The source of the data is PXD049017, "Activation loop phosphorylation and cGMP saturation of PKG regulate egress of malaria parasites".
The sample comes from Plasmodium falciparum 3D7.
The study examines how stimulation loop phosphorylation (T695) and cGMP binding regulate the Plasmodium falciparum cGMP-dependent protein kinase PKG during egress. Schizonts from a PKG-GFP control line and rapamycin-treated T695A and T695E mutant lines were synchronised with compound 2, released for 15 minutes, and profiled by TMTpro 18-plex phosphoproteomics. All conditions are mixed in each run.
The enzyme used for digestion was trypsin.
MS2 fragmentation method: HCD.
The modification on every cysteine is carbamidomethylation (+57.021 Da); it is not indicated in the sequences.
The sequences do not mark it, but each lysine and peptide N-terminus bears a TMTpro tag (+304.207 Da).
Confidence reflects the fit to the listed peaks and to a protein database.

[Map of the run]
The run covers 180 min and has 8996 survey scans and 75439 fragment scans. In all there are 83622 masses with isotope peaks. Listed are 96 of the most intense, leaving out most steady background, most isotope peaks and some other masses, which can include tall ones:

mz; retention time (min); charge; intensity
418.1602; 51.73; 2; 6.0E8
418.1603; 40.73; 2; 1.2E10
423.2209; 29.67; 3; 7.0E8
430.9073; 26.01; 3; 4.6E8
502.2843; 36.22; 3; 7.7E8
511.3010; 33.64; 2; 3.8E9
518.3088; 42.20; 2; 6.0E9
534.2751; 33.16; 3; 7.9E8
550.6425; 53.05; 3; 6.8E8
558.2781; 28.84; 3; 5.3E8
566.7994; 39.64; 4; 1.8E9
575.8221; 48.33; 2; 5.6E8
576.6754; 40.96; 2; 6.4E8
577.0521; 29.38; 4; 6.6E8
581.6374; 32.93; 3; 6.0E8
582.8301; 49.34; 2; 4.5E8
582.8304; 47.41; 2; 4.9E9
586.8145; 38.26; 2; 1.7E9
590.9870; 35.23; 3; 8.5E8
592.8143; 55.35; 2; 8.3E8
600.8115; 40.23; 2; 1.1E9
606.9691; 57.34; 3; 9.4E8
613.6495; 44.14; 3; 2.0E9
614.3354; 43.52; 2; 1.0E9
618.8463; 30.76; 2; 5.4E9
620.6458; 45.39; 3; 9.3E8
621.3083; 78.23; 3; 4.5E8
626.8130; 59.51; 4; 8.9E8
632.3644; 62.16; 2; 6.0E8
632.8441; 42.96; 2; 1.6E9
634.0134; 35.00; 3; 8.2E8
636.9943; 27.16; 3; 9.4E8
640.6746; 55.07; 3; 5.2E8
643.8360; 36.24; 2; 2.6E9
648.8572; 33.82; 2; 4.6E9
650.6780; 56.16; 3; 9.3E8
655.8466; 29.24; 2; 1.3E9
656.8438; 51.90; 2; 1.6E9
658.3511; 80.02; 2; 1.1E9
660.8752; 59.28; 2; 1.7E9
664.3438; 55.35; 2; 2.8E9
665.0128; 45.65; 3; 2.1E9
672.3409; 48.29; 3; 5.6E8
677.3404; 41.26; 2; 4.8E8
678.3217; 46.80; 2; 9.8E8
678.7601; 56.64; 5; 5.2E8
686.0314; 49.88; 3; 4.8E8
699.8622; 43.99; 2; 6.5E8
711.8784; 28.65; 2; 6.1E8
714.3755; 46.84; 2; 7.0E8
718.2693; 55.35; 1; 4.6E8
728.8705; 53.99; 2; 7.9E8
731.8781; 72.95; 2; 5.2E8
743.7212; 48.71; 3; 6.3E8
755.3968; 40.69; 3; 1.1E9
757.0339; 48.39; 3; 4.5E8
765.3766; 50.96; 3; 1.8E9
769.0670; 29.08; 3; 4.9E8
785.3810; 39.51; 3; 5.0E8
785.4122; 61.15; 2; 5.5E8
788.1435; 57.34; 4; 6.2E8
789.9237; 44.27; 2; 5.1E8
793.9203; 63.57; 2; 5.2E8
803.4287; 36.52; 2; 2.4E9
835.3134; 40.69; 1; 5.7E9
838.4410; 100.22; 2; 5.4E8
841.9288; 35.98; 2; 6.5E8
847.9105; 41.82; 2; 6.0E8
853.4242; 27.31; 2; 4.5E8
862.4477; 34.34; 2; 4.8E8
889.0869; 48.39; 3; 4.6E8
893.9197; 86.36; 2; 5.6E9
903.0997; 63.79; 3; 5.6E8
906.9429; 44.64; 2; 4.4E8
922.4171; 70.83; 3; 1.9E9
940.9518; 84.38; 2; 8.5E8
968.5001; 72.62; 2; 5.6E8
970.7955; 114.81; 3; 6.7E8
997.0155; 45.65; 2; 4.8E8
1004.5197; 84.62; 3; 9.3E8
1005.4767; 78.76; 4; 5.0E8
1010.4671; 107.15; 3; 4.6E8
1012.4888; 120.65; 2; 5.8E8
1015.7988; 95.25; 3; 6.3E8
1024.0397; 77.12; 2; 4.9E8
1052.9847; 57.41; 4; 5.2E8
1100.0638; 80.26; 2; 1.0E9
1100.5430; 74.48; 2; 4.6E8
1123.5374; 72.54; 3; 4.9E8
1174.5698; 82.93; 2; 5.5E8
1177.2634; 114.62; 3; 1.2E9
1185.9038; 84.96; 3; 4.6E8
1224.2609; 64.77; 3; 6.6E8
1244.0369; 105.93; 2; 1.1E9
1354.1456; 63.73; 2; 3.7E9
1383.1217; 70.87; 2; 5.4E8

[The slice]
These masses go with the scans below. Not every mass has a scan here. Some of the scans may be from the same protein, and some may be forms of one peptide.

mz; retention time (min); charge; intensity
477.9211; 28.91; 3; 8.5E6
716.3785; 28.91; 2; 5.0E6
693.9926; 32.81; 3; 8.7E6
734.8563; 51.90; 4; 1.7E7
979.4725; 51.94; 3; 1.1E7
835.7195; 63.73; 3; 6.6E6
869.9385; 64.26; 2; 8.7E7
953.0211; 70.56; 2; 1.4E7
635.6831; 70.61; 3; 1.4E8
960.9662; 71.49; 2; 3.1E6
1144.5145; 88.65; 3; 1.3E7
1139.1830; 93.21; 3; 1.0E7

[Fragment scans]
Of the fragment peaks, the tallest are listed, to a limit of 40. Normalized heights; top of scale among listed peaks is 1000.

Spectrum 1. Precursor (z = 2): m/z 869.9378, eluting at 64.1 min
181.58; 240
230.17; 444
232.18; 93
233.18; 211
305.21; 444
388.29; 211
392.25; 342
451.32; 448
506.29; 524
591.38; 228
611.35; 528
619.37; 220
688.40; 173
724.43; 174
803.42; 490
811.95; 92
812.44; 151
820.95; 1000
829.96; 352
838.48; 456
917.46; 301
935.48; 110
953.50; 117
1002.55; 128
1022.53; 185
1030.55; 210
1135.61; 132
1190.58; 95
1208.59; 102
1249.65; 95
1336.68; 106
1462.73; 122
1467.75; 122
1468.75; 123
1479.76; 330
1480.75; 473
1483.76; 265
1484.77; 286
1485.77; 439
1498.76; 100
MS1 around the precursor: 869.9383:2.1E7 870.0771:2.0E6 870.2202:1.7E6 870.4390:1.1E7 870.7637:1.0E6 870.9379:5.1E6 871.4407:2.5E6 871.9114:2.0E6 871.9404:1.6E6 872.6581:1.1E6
Shortlist:
- SNIS(ph)DNLCK (confidence 99%)
What each peak is:
181.58; 240 (?)
230.17; 444 (?)
232.18; 93 (?)
233.18; 211 (?)
305.21; 444 (whole tag)
388.29; 211 (?)
392.25; 342 (b1)
451.32; 448 (y1)
506.29; 524 (b2)
591.38; 228 (a3)
611.35; 528 (y2)
619.37; 220 (b3)
688.40; 173 (b4-H3PO4)
724.43; 174 (y3)
803.42; 490 (b5-H3PO4)
811.95; 92 (?)
812.44; 151 (?)
820.95; 1000 (precursor-H3PO4(2+))
829.96; 352 (?)
838.48; 456 (y4)
917.46; 301 (b6-H3PO4)
935.48; 110 (?)
953.50; 117 (y5)
1002.55; 128 (?)
1022.53; 185 (y6-H3PO4)
1030.55; 210 (b7-H3PO4)
1135.61; 132 (y7-H3PO4)
1190.58; 95 (b8-H3PO4)
1208.59; 102 (?)
1249.65; 95 (y8-H3PO4)
1336.68; 106 (?)
1462.73; 122 (?)
1467.75; 122 (?)
1468.75; 123 (?)
1479.76; 330 (?)
1480.75; 473 (?)
1483.76; 265 (?)
1484.77; 286 (?)
1485.77; 439 (?)
1498.76; 100 (?)

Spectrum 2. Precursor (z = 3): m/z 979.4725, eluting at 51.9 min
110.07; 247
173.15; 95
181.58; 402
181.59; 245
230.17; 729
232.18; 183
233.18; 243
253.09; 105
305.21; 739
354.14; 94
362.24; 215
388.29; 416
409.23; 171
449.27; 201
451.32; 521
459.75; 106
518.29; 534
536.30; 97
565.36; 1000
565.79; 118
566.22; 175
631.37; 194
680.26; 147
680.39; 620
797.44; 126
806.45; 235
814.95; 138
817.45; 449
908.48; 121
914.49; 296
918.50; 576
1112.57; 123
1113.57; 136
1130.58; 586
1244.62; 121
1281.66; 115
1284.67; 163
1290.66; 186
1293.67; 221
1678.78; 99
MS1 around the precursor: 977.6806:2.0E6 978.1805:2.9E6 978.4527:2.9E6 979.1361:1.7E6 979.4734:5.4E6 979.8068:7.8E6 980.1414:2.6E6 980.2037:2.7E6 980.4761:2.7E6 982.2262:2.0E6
Shortlist:
- GSSIKS(ph)NS(ph)YNPDTHDNK (confidence 50%)
- GSSIKS(ph)NSY(ph)NPDTHDNK (confidence 20%)
- GSSIKSNS(ph)Y(ph)NPDTHDNK (confidence 10%)
- GSS(ph)IKS(ph)NSYNPDTHDNK (confidence 10%)
The fragments leave the site open.
What each peak is for the leading candidate:
110.07; 247 (H immonium)
173.15; 95 (?)
181.58; 402 (?)
181.59; 245 (?)
230.17; 729 (?)
232.18; 183 (?)
233.18; 243 (?)
253.09; 105 (int(HD))
305.21; 739 (whole tag)
354.14; 94 (int(DTH))
362.24; 215 (b1)
388.29; 416 (?)
409.23; 171 (y4(2+))
449.27; 201 (b2)
451.32; 521 (y1)
459.75; 106 (y5(2+))
518.29; 534 (b3-H2O)
536.30; 97 (b3)
565.36; 1000 (y2)
565.79; 118 (y7(2+))
566.22; 175 (int(PDTHD))
631.37; 194 (b4-H2O)
680.26; 147 (int(PDTHDN))
680.39; 620 (y3)
797.44; 126 (?)
806.45; 235 (?)
814.95; 138 (?)
817.45; 449 (y4)
908.48; 121 (?)
914.49; 296 (?)
918.50; 576 (y5)
1112.57; 123 (y7-H2O)
1113.57; 136 (y7-H2O M+1)
1130.58; 586 (y7)
1244.62; 121 (y8)
1281.66; 115 (?)
1284.67; 163 (?)
1290.66; 186 (?)
1293.67; 221 (?)
1678.78; 99 (?)

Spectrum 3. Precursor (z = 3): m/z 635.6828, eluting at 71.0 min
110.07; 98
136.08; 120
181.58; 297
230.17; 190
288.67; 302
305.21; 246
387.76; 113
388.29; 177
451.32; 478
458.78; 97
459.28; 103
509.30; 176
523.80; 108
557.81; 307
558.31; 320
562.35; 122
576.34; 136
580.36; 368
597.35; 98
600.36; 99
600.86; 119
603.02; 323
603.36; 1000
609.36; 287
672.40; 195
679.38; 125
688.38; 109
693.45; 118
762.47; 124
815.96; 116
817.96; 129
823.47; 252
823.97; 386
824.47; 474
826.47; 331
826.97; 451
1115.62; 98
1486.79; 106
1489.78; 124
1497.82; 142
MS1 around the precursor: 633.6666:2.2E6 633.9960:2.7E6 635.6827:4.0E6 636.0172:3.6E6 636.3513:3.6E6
Shortlist:
- RDIINES(ph)IEK (confidence 99%)
What each peak is:
110.07; 98 (?)
136.08; 120 (?)
181.58; 297 (?)
230.17; 190 (?)
288.67; 302 (b2(2+))
305.21; 246 (whole tag)
387.76; 113 (?)
388.29; 177 (?)
451.32; 478 (y1)
458.78; 97 (b5(2+))
459.28; 103 (b5(2+) M+1)
509.30; 176 (?)
523.80; 108 (?)
557.81; 307 (b7-H3PO4(2+))
558.31; 320 (b7-H3PO4(2+) M+1)
562.35; 122 (y2-H2O)
576.34; 136 (b2)
580.36; 368 (y2)
597.35; 98 (?)
600.36; 99 (?)
600.86; 119 (?)
603.02; 323 (precursor-H3PO4(3+))
603.36; 1000 (?)
609.36; 287 (?)
672.40; 195 (b3-NH3)
679.38; 125 (?)
688.38; 109 (?)
693.45; 118 (y3)
762.47; 124 (y4-H3PO4)
815.96; 116 (?)
817.96; 129 (?)
823.47; 252 (?)
823.97; 386 (?)
824.47; 474 (?)
826.47; 331 (?)
826.97; 451 (?)
1115.62; 98 (?)
1486.79; 106 (?)
1489.78; 124 (?)
1497.82; 142 (?)

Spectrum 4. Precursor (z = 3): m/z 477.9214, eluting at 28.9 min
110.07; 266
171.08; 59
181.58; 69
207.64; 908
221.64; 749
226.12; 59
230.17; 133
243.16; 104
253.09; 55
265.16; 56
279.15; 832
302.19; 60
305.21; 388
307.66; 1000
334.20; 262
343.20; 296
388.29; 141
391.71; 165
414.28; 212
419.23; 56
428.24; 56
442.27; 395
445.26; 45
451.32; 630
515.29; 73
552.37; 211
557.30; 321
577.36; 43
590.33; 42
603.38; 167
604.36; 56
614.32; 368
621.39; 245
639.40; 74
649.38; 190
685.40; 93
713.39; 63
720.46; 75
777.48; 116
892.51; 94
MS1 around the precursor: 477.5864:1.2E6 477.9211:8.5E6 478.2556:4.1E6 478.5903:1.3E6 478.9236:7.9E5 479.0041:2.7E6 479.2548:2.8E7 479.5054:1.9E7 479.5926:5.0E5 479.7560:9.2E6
Shortlist:
- HDGVS(ph)TK (confidence 99%)
What each peak is:
110.07; 266 (H immonium)
171.08; 59 (?)
181.58; 69 (?)
207.64; 908 (?)
221.64; 749 (b1(2+))
226.12; 59 (?)
230.17; 133 (?)
243.16; 104 (?)
253.09; 55 (?)
265.16; 56 (?)
279.15; 832 (b2(2+))
302.19; 60 (?)
305.21; 388 (whole tag)
307.66; 1000 (b3(2+))
334.20; 262 (?)
343.20; 296 (?)
388.29; 141 (?)
391.71; 165 (b5-H3PO4(2+))
414.28; 212 (a1)
419.23; 56 (?)
428.24; 56 (?)
442.27; 395 (b1)
445.26; 45 (precursor-H3PO4(3+))
451.32; 630 (y1)
515.29; 73 (?)
552.37; 211 (y2)
557.30; 321 (b2)
577.36; 43 (?)
590.33; 42 (?)
603.38; 167 (?)
604.36; 56 (?)
614.32; 368 (b3)
621.39; 245 (y3-H3PO4)
639.40; 74 (?)
649.38; 190 (?)
685.40; 93 (a4)
713.39; 63 (b4)
720.46; 75 (y4-H3PO4)
777.48; 116 (y5-H3PO4)
892.51; 94 (y6-H3PO4)

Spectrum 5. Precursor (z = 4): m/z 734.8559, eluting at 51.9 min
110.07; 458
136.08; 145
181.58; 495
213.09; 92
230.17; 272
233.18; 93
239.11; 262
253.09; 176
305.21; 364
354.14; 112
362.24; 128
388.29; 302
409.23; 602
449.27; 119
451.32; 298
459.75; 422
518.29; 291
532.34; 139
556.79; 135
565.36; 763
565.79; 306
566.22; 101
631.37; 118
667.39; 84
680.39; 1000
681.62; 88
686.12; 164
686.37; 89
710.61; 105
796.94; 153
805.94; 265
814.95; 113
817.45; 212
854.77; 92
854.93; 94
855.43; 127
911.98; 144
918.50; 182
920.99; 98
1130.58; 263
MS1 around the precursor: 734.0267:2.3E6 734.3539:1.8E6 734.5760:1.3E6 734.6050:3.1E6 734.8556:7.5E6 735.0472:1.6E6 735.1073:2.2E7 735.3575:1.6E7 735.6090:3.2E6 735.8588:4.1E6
Shortlist:
- GSS(ph)IKSNS(ph)YNPDTHDNK (confidence 45%)
- GSS(ph)IKS(ph)NSYNPDTHDNK (confidence 35%)
- GSS(ph)IKSNSY(ph)NPDTHDNK (confidence 15%)
The fragments leave the site open.
What each peak is for the leading candidate:
110.07; 458 (H immonium)
136.08; 145 (Y immonium)
181.58; 495 (?)
213.09; 92 (int(PD))
230.17; 272 (?)
233.18; 93 (?)
239.11; 262 (int(TH))
253.09; 176 (int(HD))
305.21; 364 (whole tag)
354.14; 112 (int(DTH))
362.24; 128 (b1)
388.29; 302 (?)
409.23; 602 (y4(2+))
449.27; 119 (b2)
451.32; 298 (y1)
459.75; 422 (y5(2+))
518.29; 291 (b3-H3PO4)
532.34; 139 (b5-H3PO4(2+))
556.79; 135 (y7-H2O(2+))
565.36; 763 (y2)
565.79; 306 (y7(2+))
566.22; 101 (int(PDTHD))
631.37; 118 (b4-H3PO4)
667.39; 84 (?)
680.39; 1000 (y3)
681.62; 88 (?)
686.12; 164 (?)
686.37; 89 (?)
710.61; 105 (?)
796.94; 153 (?)
805.94; 265 (?)
814.95; 113 (?)
817.45; 212 (y4)
854.77; 92 (?)
854.93; 94 (b10-H3PO4(2+))
855.43; 127 (b10-H3PO4(2+) M+1)
911.98; 144 (?)
918.50; 182 (y5)
920.99; 98 (?)
1130.58; 263 (y7)

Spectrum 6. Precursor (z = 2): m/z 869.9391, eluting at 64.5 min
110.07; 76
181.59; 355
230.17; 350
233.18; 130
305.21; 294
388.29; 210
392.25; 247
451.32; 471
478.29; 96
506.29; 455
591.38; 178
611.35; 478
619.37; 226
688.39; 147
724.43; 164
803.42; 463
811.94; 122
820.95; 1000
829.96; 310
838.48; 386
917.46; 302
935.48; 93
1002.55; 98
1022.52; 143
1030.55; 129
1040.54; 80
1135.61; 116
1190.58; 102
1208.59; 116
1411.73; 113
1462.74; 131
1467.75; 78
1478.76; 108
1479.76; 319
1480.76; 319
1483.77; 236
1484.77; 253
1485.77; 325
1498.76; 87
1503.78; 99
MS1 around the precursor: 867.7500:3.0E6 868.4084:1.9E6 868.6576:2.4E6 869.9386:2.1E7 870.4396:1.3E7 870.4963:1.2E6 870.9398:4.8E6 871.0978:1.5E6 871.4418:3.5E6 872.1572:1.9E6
Same precursor as scan 1 and at about the same time. The peaks in common include that scan's b1, b2, b3, y1, y2, y3 and y4.
Shortlist:
- SNIS(ph)DNLCK (confidence 99%)
What each peak is:
110.07; 76 (?)
181.59; 355 (?)
230.17; 350 (?)
233.18; 130 (?)
305.21; 294 (whole tag)
388.29; 210 (?)
392.25; 247 (b1)
451.32; 471 (y1)
478.29; 96 (a2)
506.29; 455 (b2)
591.38; 178 (a3)
611.35; 478 (y2)
619.37; 226 (b3)
688.39; 147 (b4-H3PO4)
724.43; 164 (y3)
803.42; 463 (b5-H3PO4)
811.94; 122 (?)
820.95; 1000 (precursor-H3PO4(2+))
829.96; 310 (?)
838.48; 386 (y4)
917.46; 302 (b6-H3PO4)
935.48; 93 (?)
1002.55; 98 (?)
1022.52; 143 (y6-H3PO4)
1030.55; 129 (b7-H3PO4)
1040.54; 80 (?)
1135.61; 116 (y7-H3PO4)
1190.58; 102 (b8-H3PO4)
1208.59; 116 (?)
1411.73; 113 (?)
1462.74; 131 (?)
1467.75; 78 (?)
1478.76; 108 (?)
1479.76; 319 (?)
1480.76; 319 (?)
1483.77; 236 (?)
1484.77; 253 (?)
1485.77; 325 (?)
1498.76; 87 (?)
1503.78; 99 (?)

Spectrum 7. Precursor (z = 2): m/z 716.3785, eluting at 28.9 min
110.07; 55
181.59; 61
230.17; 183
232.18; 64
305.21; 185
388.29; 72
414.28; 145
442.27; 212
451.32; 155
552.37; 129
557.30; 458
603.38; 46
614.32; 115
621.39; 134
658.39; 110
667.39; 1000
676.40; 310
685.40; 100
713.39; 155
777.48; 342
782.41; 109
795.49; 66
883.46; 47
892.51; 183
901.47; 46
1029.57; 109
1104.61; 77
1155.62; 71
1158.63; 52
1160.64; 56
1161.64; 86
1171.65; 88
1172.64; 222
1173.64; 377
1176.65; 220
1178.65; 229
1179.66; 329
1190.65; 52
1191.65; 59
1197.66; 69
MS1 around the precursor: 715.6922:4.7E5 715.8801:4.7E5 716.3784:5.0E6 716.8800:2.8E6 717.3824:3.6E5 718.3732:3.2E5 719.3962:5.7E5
The same neutral mass as scan 4, in a different charge state and at about the same time. Recurring here: scan 4's b1, b2, b3, b4, y1 and y2.
Shortlist:
- HDGVS(ph)TK (confidence 98%)
What each peak is:
110.07; 55 (H immonium)
181.59; 61 (?)
230.17; 183 (?)
232.18; 64 (?)
305.21; 185 (whole tag)
388.29; 72 (?)
414.28; 145 (a1)
442.27; 212 (b1)
451.32; 155 (y1)
552.37; 129 (y2)
557.30; 458 (b2)
603.38; 46 (?)
614.32; 115 (b3)
621.39; 134 (y3-H3PO4)
658.39; 110 (?)
667.39; 1000 (precursor-H3PO4(2+))
676.40; 310 (?)
685.40; 100 (a4)
713.39; 155 (b4)
777.48; 342 (y5-H3PO4)
782.41; 109 (b5-H3PO4)
795.49; 66 (?)
883.46; 47 (b6-H3PO4)
892.51; 183 (y6-H3PO4)
901.47; 46 (?)
1029.57; 109 (?)
1104.61; 77 (?)
1155.62; 71 (?)
1158.63; 52 (?)
1160.64; 56 (?)
1161.64; 86 (?)
1171.65; 88 (?)
1172.64; 222 (?)
1173.64; 377 (?)
1176.65; 220 (?)
1178.65; 229 (?)
1179.66; 329 (?)
1190.65; 52 (?)
1191.65; 59 (?)
1197.66; 69 (?)

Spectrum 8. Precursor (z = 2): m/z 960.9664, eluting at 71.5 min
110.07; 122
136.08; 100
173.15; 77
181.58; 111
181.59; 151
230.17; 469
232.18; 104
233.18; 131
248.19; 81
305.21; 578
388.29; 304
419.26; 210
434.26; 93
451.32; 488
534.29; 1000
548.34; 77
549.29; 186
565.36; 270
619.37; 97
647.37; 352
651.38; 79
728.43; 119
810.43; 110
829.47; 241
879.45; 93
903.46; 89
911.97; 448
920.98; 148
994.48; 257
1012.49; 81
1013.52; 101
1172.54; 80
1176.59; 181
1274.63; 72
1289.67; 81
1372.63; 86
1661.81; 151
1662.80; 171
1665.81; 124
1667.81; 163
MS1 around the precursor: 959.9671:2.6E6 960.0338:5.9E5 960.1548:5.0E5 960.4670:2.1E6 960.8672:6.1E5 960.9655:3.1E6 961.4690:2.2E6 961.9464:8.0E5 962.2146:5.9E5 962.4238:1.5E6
Shortlist:
- NDIYS(ph)DTYNK (confidence 95%)
What each peak is:
110.07; 122 (?)
136.08; 100 (Y immonium)
173.15; 77 (?)
181.58; 111 (?)
181.59; 151 (?)
230.17; 469 (?)
232.18; 104 (?)
233.18; 131 (?)
248.19; 81 (?)
305.21; 578 (whole tag)
388.29; 304 (?)
419.26; 210 (b1)
434.26; 93 (?)
451.32; 488 (y1)
534.29; 1000 (b2)
548.34; 77 (y2-NH3)
549.29; 186 (?)
565.36; 270 (y2)
619.37; 97 (a3)
647.37; 352 (b3)
651.38; 79 (?)
728.43; 119 (y3)
810.43; 110 (b4)
829.47; 241 (y4)
879.45; 93 (b5-H3PO4)
903.46; 89 (?)
911.97; 448 (precursor-H3PO4(2+))
920.98; 148 (?)
994.48; 257 (b6-H3PO4)
1012.49; 81 (?)
1013.52; 101 (y6-H3PO4)
1172.54; 80 (?)
1176.59; 181 (y7-H3PO4)
1274.63; 72 (?)
1289.67; 81 (y8-H3PO4)
1372.63; 86 (b9-H3PO4)
1661.81; 151 (?)
1662.80; 171 (?)
1665.81; 124 (?)
1667.81; 163 (?)

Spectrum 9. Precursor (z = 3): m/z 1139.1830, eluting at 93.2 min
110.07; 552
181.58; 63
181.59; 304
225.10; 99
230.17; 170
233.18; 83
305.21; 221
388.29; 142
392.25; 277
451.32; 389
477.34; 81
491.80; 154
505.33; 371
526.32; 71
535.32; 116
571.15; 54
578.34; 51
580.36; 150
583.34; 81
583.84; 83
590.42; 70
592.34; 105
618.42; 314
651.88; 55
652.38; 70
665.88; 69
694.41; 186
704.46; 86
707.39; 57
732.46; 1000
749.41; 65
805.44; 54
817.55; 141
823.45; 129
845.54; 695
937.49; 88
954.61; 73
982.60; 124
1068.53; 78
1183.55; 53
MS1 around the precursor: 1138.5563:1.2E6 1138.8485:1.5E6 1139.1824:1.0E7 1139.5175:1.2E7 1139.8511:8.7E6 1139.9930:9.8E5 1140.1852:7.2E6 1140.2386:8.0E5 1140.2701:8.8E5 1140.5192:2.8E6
Shortlist:
- SLINIHSNFT(ph)TEESCDDMNENEK (confidence 60%)
- SLINIHS(ph)NFTTEESCDDMNENEK (confidence 15%)
- SLINIHSNFTTEES(ph)CDDMNENEK (confidence 15%)
- SLINIHSNFTT(ph)EESCDDMNENEK (confidence 5%)
The fragments leave the site open.
What each peak is for the leading candidate:
110.07; 552 (H immonium)
181.58; 63 (?)
181.59; 304 (?)
225.10; 99 (int(HS))
230.17; 170 (?)
233.18; 83 (?)
305.21; 221 (whole tag)
388.29; 142 (?)
392.25; 277 (b1)
451.32; 389 (y1)
477.34; 81 (a2)
491.80; 154 (b6(2+))
505.33; 371 (b2)
526.32; 71 (b7-H2O(2+))
535.32; 116 (b7(2+))
571.15; 54 (?)
578.34; 51 (?)
580.36; 150 (y2)
583.34; 81 (b8-H2O(2+))
583.84; 83 (b8-H2O(2+) M+1)
590.42; 70 (a3)
592.34; 105 (b8(2+))
618.42; 314 (b3)
651.88; 55 (?)
652.38; 70 (?)
665.88; 69 (b9(2+))
694.41; 186 (y3)
704.46; 86 (a4)
707.39; 57 (b10-H3PO4(2+))
732.46; 1000 (b4)
749.41; 65 (?)
805.44; 54 (y4-H2O)
817.55; 141 (a5)
823.45; 129 (y4)
845.54; 695 (b5)
937.49; 88 (y5)
954.61; 73 (a6)
982.60; 124 (b6)
1068.53; 78 (y6)
1183.55; 53 (y7)

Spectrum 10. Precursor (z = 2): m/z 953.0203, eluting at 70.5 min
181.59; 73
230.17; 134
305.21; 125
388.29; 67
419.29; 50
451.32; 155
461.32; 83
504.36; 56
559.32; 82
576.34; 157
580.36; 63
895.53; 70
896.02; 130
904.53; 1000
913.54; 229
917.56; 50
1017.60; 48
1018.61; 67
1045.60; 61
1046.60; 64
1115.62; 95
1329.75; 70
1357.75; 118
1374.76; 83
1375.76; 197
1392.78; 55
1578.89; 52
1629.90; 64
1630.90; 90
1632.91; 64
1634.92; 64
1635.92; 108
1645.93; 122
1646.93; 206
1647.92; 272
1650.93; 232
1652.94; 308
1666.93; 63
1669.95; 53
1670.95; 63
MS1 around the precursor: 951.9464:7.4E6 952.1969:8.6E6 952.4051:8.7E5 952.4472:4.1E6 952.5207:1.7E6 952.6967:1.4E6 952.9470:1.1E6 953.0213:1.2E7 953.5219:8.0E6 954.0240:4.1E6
Same neutral mass as scan 3, at another charge and at about the same time. Shared peaks include that scan's b2, y1 and y2.
Shortlist:
- RDIINES(ph)IEK (confidence 90%)
What each peak is:
181.59; 73 (?)
230.17; 134 (?)
305.21; 125 (whole tag)
388.29; 67 (?)
419.29; 50 (?)
451.32; 155 (y1)
461.32; 83 (b1)
504.36; 56 (?)
559.32; 82 (b2-NH3)
576.34; 157 (b2)
580.36; 63 (y2)
895.53; 70 (?)
896.02; 130 (?)
904.53; 1000 (?)
913.54; 229 (?)
917.56; 50 (?)
1017.60; 48 (a6)
1018.61; 67 (?)
1045.60; 61 (b6)
1046.60; 64 (b6 M+1)
1115.62; 95 (?)
1329.75; 70 (?)
1357.75; 118 (?)
1374.76; 83 (?)
1375.76; 197 (?)
1392.78; 55 (?)
1578.89; 52 (?)
1629.90; 64 (?)
1630.90; 90 (?)
1632.91; 64 (?)
1634.92; 64 (?)
1635.92; 108 (?)
1645.93; 122 (?)
1646.93; 206 (?)
1647.92; 272 (?)
1650.93; 232 (?)
1652.94; 308 (?)
1666.93; 63 (?)
1669.95; 53 (?)
1670.95; 63 (?)

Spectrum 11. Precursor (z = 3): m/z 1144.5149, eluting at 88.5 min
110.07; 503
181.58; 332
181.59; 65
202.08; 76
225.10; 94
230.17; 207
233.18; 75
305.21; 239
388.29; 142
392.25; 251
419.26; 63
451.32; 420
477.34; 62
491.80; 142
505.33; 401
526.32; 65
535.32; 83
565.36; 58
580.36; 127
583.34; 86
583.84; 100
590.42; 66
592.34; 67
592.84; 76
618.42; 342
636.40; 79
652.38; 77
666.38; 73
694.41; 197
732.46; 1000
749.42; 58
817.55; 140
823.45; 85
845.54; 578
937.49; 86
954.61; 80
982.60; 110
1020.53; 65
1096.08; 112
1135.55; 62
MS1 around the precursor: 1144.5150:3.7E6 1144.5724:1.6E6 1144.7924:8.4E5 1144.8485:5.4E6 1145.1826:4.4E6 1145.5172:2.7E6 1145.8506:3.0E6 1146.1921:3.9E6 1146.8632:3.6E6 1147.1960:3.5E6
Shortlist:
- SLINIHS(ph)NFTTEESCDDM(ox)NENEK (confidence 45%)
- SLINIHSNFTTEES(ph)CDDM(ox)NENEK (confidence 25%)
- SLINIHSNFT(ph)TEESCDDM(ox)NENEK (confidence 15%)
- SLINIHSNFTT(ph)EESCDDM(ox)NENEK (confidence 10%)
The fragments leave the site open.
What each peak is for the leading candidate:
110.07; 503 (H immonium)
181.58; 332 (?)
181.59; 65 (?)
202.08; 76 (?)
225.10; 94 (?)
230.17; 207 (?)
233.18; 75 (?)
305.21; 239 (whole tag)
388.29; 142 (?)
392.25; 251 (b1)
419.26; 63 (?)
451.32; 420 (y1)
477.34; 62 (a2)
491.80; 142 (b6(2+))
505.33; 401 (b2)
526.32; 65 (b7-H3PO4(2+))
535.32; 83 (?)
565.36; 58 (?)
580.36; 127 (y2)
583.34; 86 (b8-H3PO4(2+))
583.84; 100 (b8-H3PO4(2+) M+1)
590.42; 66 (a3)
592.34; 67 (?)
592.84; 76 (?)
618.42; 342 (b3)
636.40; 79 (?)
652.38; 77 (?)
666.38; 73 (?)
694.41; 197 (y3)
732.46; 1000 (b4)
749.42; 58 (?)
817.55; 140 (a5)
823.45; 85 (y4)
845.54; 578 (b5)
937.49; 86 (y5)
954.61; 80 (a6)
982.60; 110 (b6)
1020.53; 65 (y6-CH4SO)
1096.08; 112 (?)
1135.55; 62 (y7-CH4SO)

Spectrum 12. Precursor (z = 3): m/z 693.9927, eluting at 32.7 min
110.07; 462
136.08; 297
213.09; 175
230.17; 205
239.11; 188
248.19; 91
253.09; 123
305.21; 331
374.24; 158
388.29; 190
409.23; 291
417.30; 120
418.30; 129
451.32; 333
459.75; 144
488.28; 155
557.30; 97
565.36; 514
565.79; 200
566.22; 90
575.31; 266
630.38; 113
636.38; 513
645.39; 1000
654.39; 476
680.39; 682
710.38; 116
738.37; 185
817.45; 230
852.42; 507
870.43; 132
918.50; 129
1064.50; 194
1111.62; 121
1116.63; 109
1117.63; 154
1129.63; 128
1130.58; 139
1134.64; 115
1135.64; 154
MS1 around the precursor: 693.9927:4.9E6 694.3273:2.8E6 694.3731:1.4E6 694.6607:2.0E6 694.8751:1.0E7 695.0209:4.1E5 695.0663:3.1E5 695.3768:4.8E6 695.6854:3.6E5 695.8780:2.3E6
Shortlist:
- S(ph)NSYNPDTHDNK (confidence 90%)
- SNS(ph)YNPDTHDNK (confidence 10%)
The fragments leave the site open.
What each peak is for the leading candidate:
110.07; 462 (H immonium)
136.08; 297 (Y immonium)
213.09; 175 (int(PD))
230.17; 205 (?)
239.11; 188 (int(TH))
248.19; 91 (?)
253.09; 123 (int(HD))
305.21; 331 (whole tag)
374.24; 158 (?)
388.29; 190 (?)
409.23; 291 (y4(2+))
417.30; 120 (?)
418.30; 129 (?)
451.32; 333 (y1)
459.75; 144 (y5(2+))
488.28; 155 (b2-H3PO4)
557.30; 97 (?)
565.36; 514 (y2)
565.79; 200 (y7(2+))
566.22; 90 (int(PDTHD))
575.31; 266 (b3-H3PO4)
630.38; 113 (?)
636.38; 513 (?)
645.39; 1000 (?)
654.39; 476 (?)
680.39; 682 (y3)
710.38; 116 (?)
738.37; 185 (b4-H3PO4)
817.45; 230 (y4)
852.42; 507 (b5-H3PO4)
870.43; 132 (?)
918.50; 129 (y5)
1064.50; 194 (b7-H3PO4)
1111.62; 121 (?)
1116.63; 109 (?)
1117.63; 154 (?)
1129.63; 128 (?)
1130.58; 139 (y7)
1134.64; 115 (?)
1135.64; 154 (?)

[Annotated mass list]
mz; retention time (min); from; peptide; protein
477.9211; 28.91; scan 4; HDGVS(ph)TK; Protein transport protein SEC7, putative (Q8IL42)
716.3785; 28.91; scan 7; HDGVS(ph)TK; Protein transport protein SEC7, putative (Q8IL42)
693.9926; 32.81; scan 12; S(ph)NSYNPDTHDNK (site uncertain); Protein transport protein SEC7, putative (Q8IL42)
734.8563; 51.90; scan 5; GSS(ph)IKSNS(ph)YNPDTHDNK (site uncertain); Protein transport protein SEC7, putative (Q8IL42)
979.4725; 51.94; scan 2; GSSIKS(ph)NS(ph)YNPDTHDNK (site uncertain); Protein transport protein SEC7, putative (Q8IL42)
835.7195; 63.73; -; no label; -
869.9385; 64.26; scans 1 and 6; SNIS(ph)DNLCK; Protein transport protein SEC7, putative (Q8IL42)
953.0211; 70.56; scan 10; RDIINES(ph)IEK; Protein transport protein SEC7, putative (Q8IL42)
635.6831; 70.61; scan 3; RDIINES(ph)IEK; Protein transport protein SEC7, putative (Q8IL42)
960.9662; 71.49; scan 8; NDIYS(ph)DTYNK; Protein transport protein SEC7, putative (Q8IL42)
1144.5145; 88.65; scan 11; SLINIHS(ph)NFTTEESCDDM(ox)NENEK (site uncertain); Protein transport protein SEC7, putative (Q8IL42)
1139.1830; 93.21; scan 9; SLINIHSNFT(ph)TEESCDDMNENEK (site uncertain); Protein transport protein SEC7, putative (Q8IL42)

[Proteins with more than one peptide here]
- Scans 1, 2, 3, 4, 5, 6, 7, 8, 9, 10, 11 and 12: 7 peptides of Protein transport protein SEC7, putative (PF3D7_1442900, Q8IL42). These scans cover residues 183-201, 211-217, 738-747, 980-996 and 1023-1045 of its 3384 residues.